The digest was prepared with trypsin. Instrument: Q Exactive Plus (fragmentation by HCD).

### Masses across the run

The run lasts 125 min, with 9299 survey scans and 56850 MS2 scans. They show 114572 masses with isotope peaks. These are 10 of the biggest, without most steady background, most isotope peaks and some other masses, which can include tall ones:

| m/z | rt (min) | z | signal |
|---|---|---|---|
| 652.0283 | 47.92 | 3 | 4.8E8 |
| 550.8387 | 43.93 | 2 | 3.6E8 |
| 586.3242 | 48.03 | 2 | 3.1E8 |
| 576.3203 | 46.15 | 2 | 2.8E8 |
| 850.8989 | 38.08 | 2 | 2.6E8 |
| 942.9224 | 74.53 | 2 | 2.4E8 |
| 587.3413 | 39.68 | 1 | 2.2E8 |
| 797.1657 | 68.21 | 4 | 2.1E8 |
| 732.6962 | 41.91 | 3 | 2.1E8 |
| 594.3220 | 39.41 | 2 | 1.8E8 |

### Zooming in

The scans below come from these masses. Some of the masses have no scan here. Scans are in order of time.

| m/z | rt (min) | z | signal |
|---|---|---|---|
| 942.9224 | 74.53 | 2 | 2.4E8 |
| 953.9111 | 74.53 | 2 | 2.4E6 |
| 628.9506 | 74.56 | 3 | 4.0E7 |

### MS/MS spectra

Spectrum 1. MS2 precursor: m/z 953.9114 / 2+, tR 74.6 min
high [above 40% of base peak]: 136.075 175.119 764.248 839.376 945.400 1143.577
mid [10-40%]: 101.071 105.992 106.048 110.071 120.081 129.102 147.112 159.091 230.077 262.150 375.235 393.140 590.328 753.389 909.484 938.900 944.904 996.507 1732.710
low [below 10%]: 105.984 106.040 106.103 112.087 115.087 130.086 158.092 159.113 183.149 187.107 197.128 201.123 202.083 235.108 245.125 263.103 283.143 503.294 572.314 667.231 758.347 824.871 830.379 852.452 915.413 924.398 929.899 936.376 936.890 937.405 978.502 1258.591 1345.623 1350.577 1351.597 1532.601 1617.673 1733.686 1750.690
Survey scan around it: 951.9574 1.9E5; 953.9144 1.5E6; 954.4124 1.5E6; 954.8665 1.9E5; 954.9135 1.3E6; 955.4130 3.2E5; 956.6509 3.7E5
Proposed peptide: no reliable match

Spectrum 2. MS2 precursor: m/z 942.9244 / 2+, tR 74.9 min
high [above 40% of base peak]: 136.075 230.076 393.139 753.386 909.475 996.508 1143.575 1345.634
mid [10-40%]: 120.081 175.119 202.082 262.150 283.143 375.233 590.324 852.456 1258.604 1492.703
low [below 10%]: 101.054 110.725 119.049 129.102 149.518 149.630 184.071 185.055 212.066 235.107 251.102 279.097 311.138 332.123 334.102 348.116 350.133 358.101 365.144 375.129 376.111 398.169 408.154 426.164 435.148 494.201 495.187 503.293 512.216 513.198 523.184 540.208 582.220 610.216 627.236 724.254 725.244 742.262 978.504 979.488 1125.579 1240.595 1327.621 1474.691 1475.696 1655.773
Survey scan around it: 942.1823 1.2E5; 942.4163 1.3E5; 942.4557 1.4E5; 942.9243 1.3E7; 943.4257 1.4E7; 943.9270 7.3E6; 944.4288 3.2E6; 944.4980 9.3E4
Proposed peptide: NDYFSDFSGVYSQISR
How sure: near certain, 99%
What each peak is: b3 = 393.139, imm(Y) = 136.075, y12 = 1345.634, b2 = 230.076, y9 = 996.508, y6 = 753.386, y8 = 909.475, y10 = 1143.575, y13 = 1492.703, y11 = 1258.604, y5 = 590.324, imm(F) = 120.081, y2 = 262.150, internal YF-CO = 283.143, a2 = 202.082, y7 = 852.456, y3 = 375.233, y1 = 175.119, b3-NH3 = 376.111, a3 = 365.144, b3-H2O = 375.129, y4 = 503.293, internal YF = 311.138, b4 = 540.208, internal FSD = 350.133, internal DYFS = 513.198, internal FSD-H2O = 332.123, y12-H2O = 1327.621, internal YS = 251.102, internal FS = 235.107, internal DY = 279.097, internal YFS = 398.169, y13-H2O M+1 = 1475.696, y14 = 1655.773, b5-NH3 = 610.216, b4-NH3 = 523.184, b6-H2O = 724.254, b6-NH3 = 725.244, b2-H2O = 212.066, y13-H2O = 1474.691, a4 = 512.216, b5 = 627.236, y9-H2O = 978.504, y9-NH3 = 979.488, b6 = 742.262, internal DYF = 426.164, y11-H2O = 1240.595

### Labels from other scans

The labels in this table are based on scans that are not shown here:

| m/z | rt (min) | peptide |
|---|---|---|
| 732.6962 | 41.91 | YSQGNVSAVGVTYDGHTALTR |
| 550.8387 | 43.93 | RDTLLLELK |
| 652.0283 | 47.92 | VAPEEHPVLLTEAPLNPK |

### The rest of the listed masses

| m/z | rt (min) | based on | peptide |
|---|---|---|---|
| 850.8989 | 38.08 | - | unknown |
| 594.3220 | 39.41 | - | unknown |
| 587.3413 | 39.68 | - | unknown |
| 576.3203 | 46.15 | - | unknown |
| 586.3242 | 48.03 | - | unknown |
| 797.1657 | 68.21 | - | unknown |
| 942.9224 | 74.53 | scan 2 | NDYFSDFSGVYSQISR |
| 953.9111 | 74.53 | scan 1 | unknown |
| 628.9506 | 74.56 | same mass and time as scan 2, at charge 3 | NDYFSDFSGVYSQISR |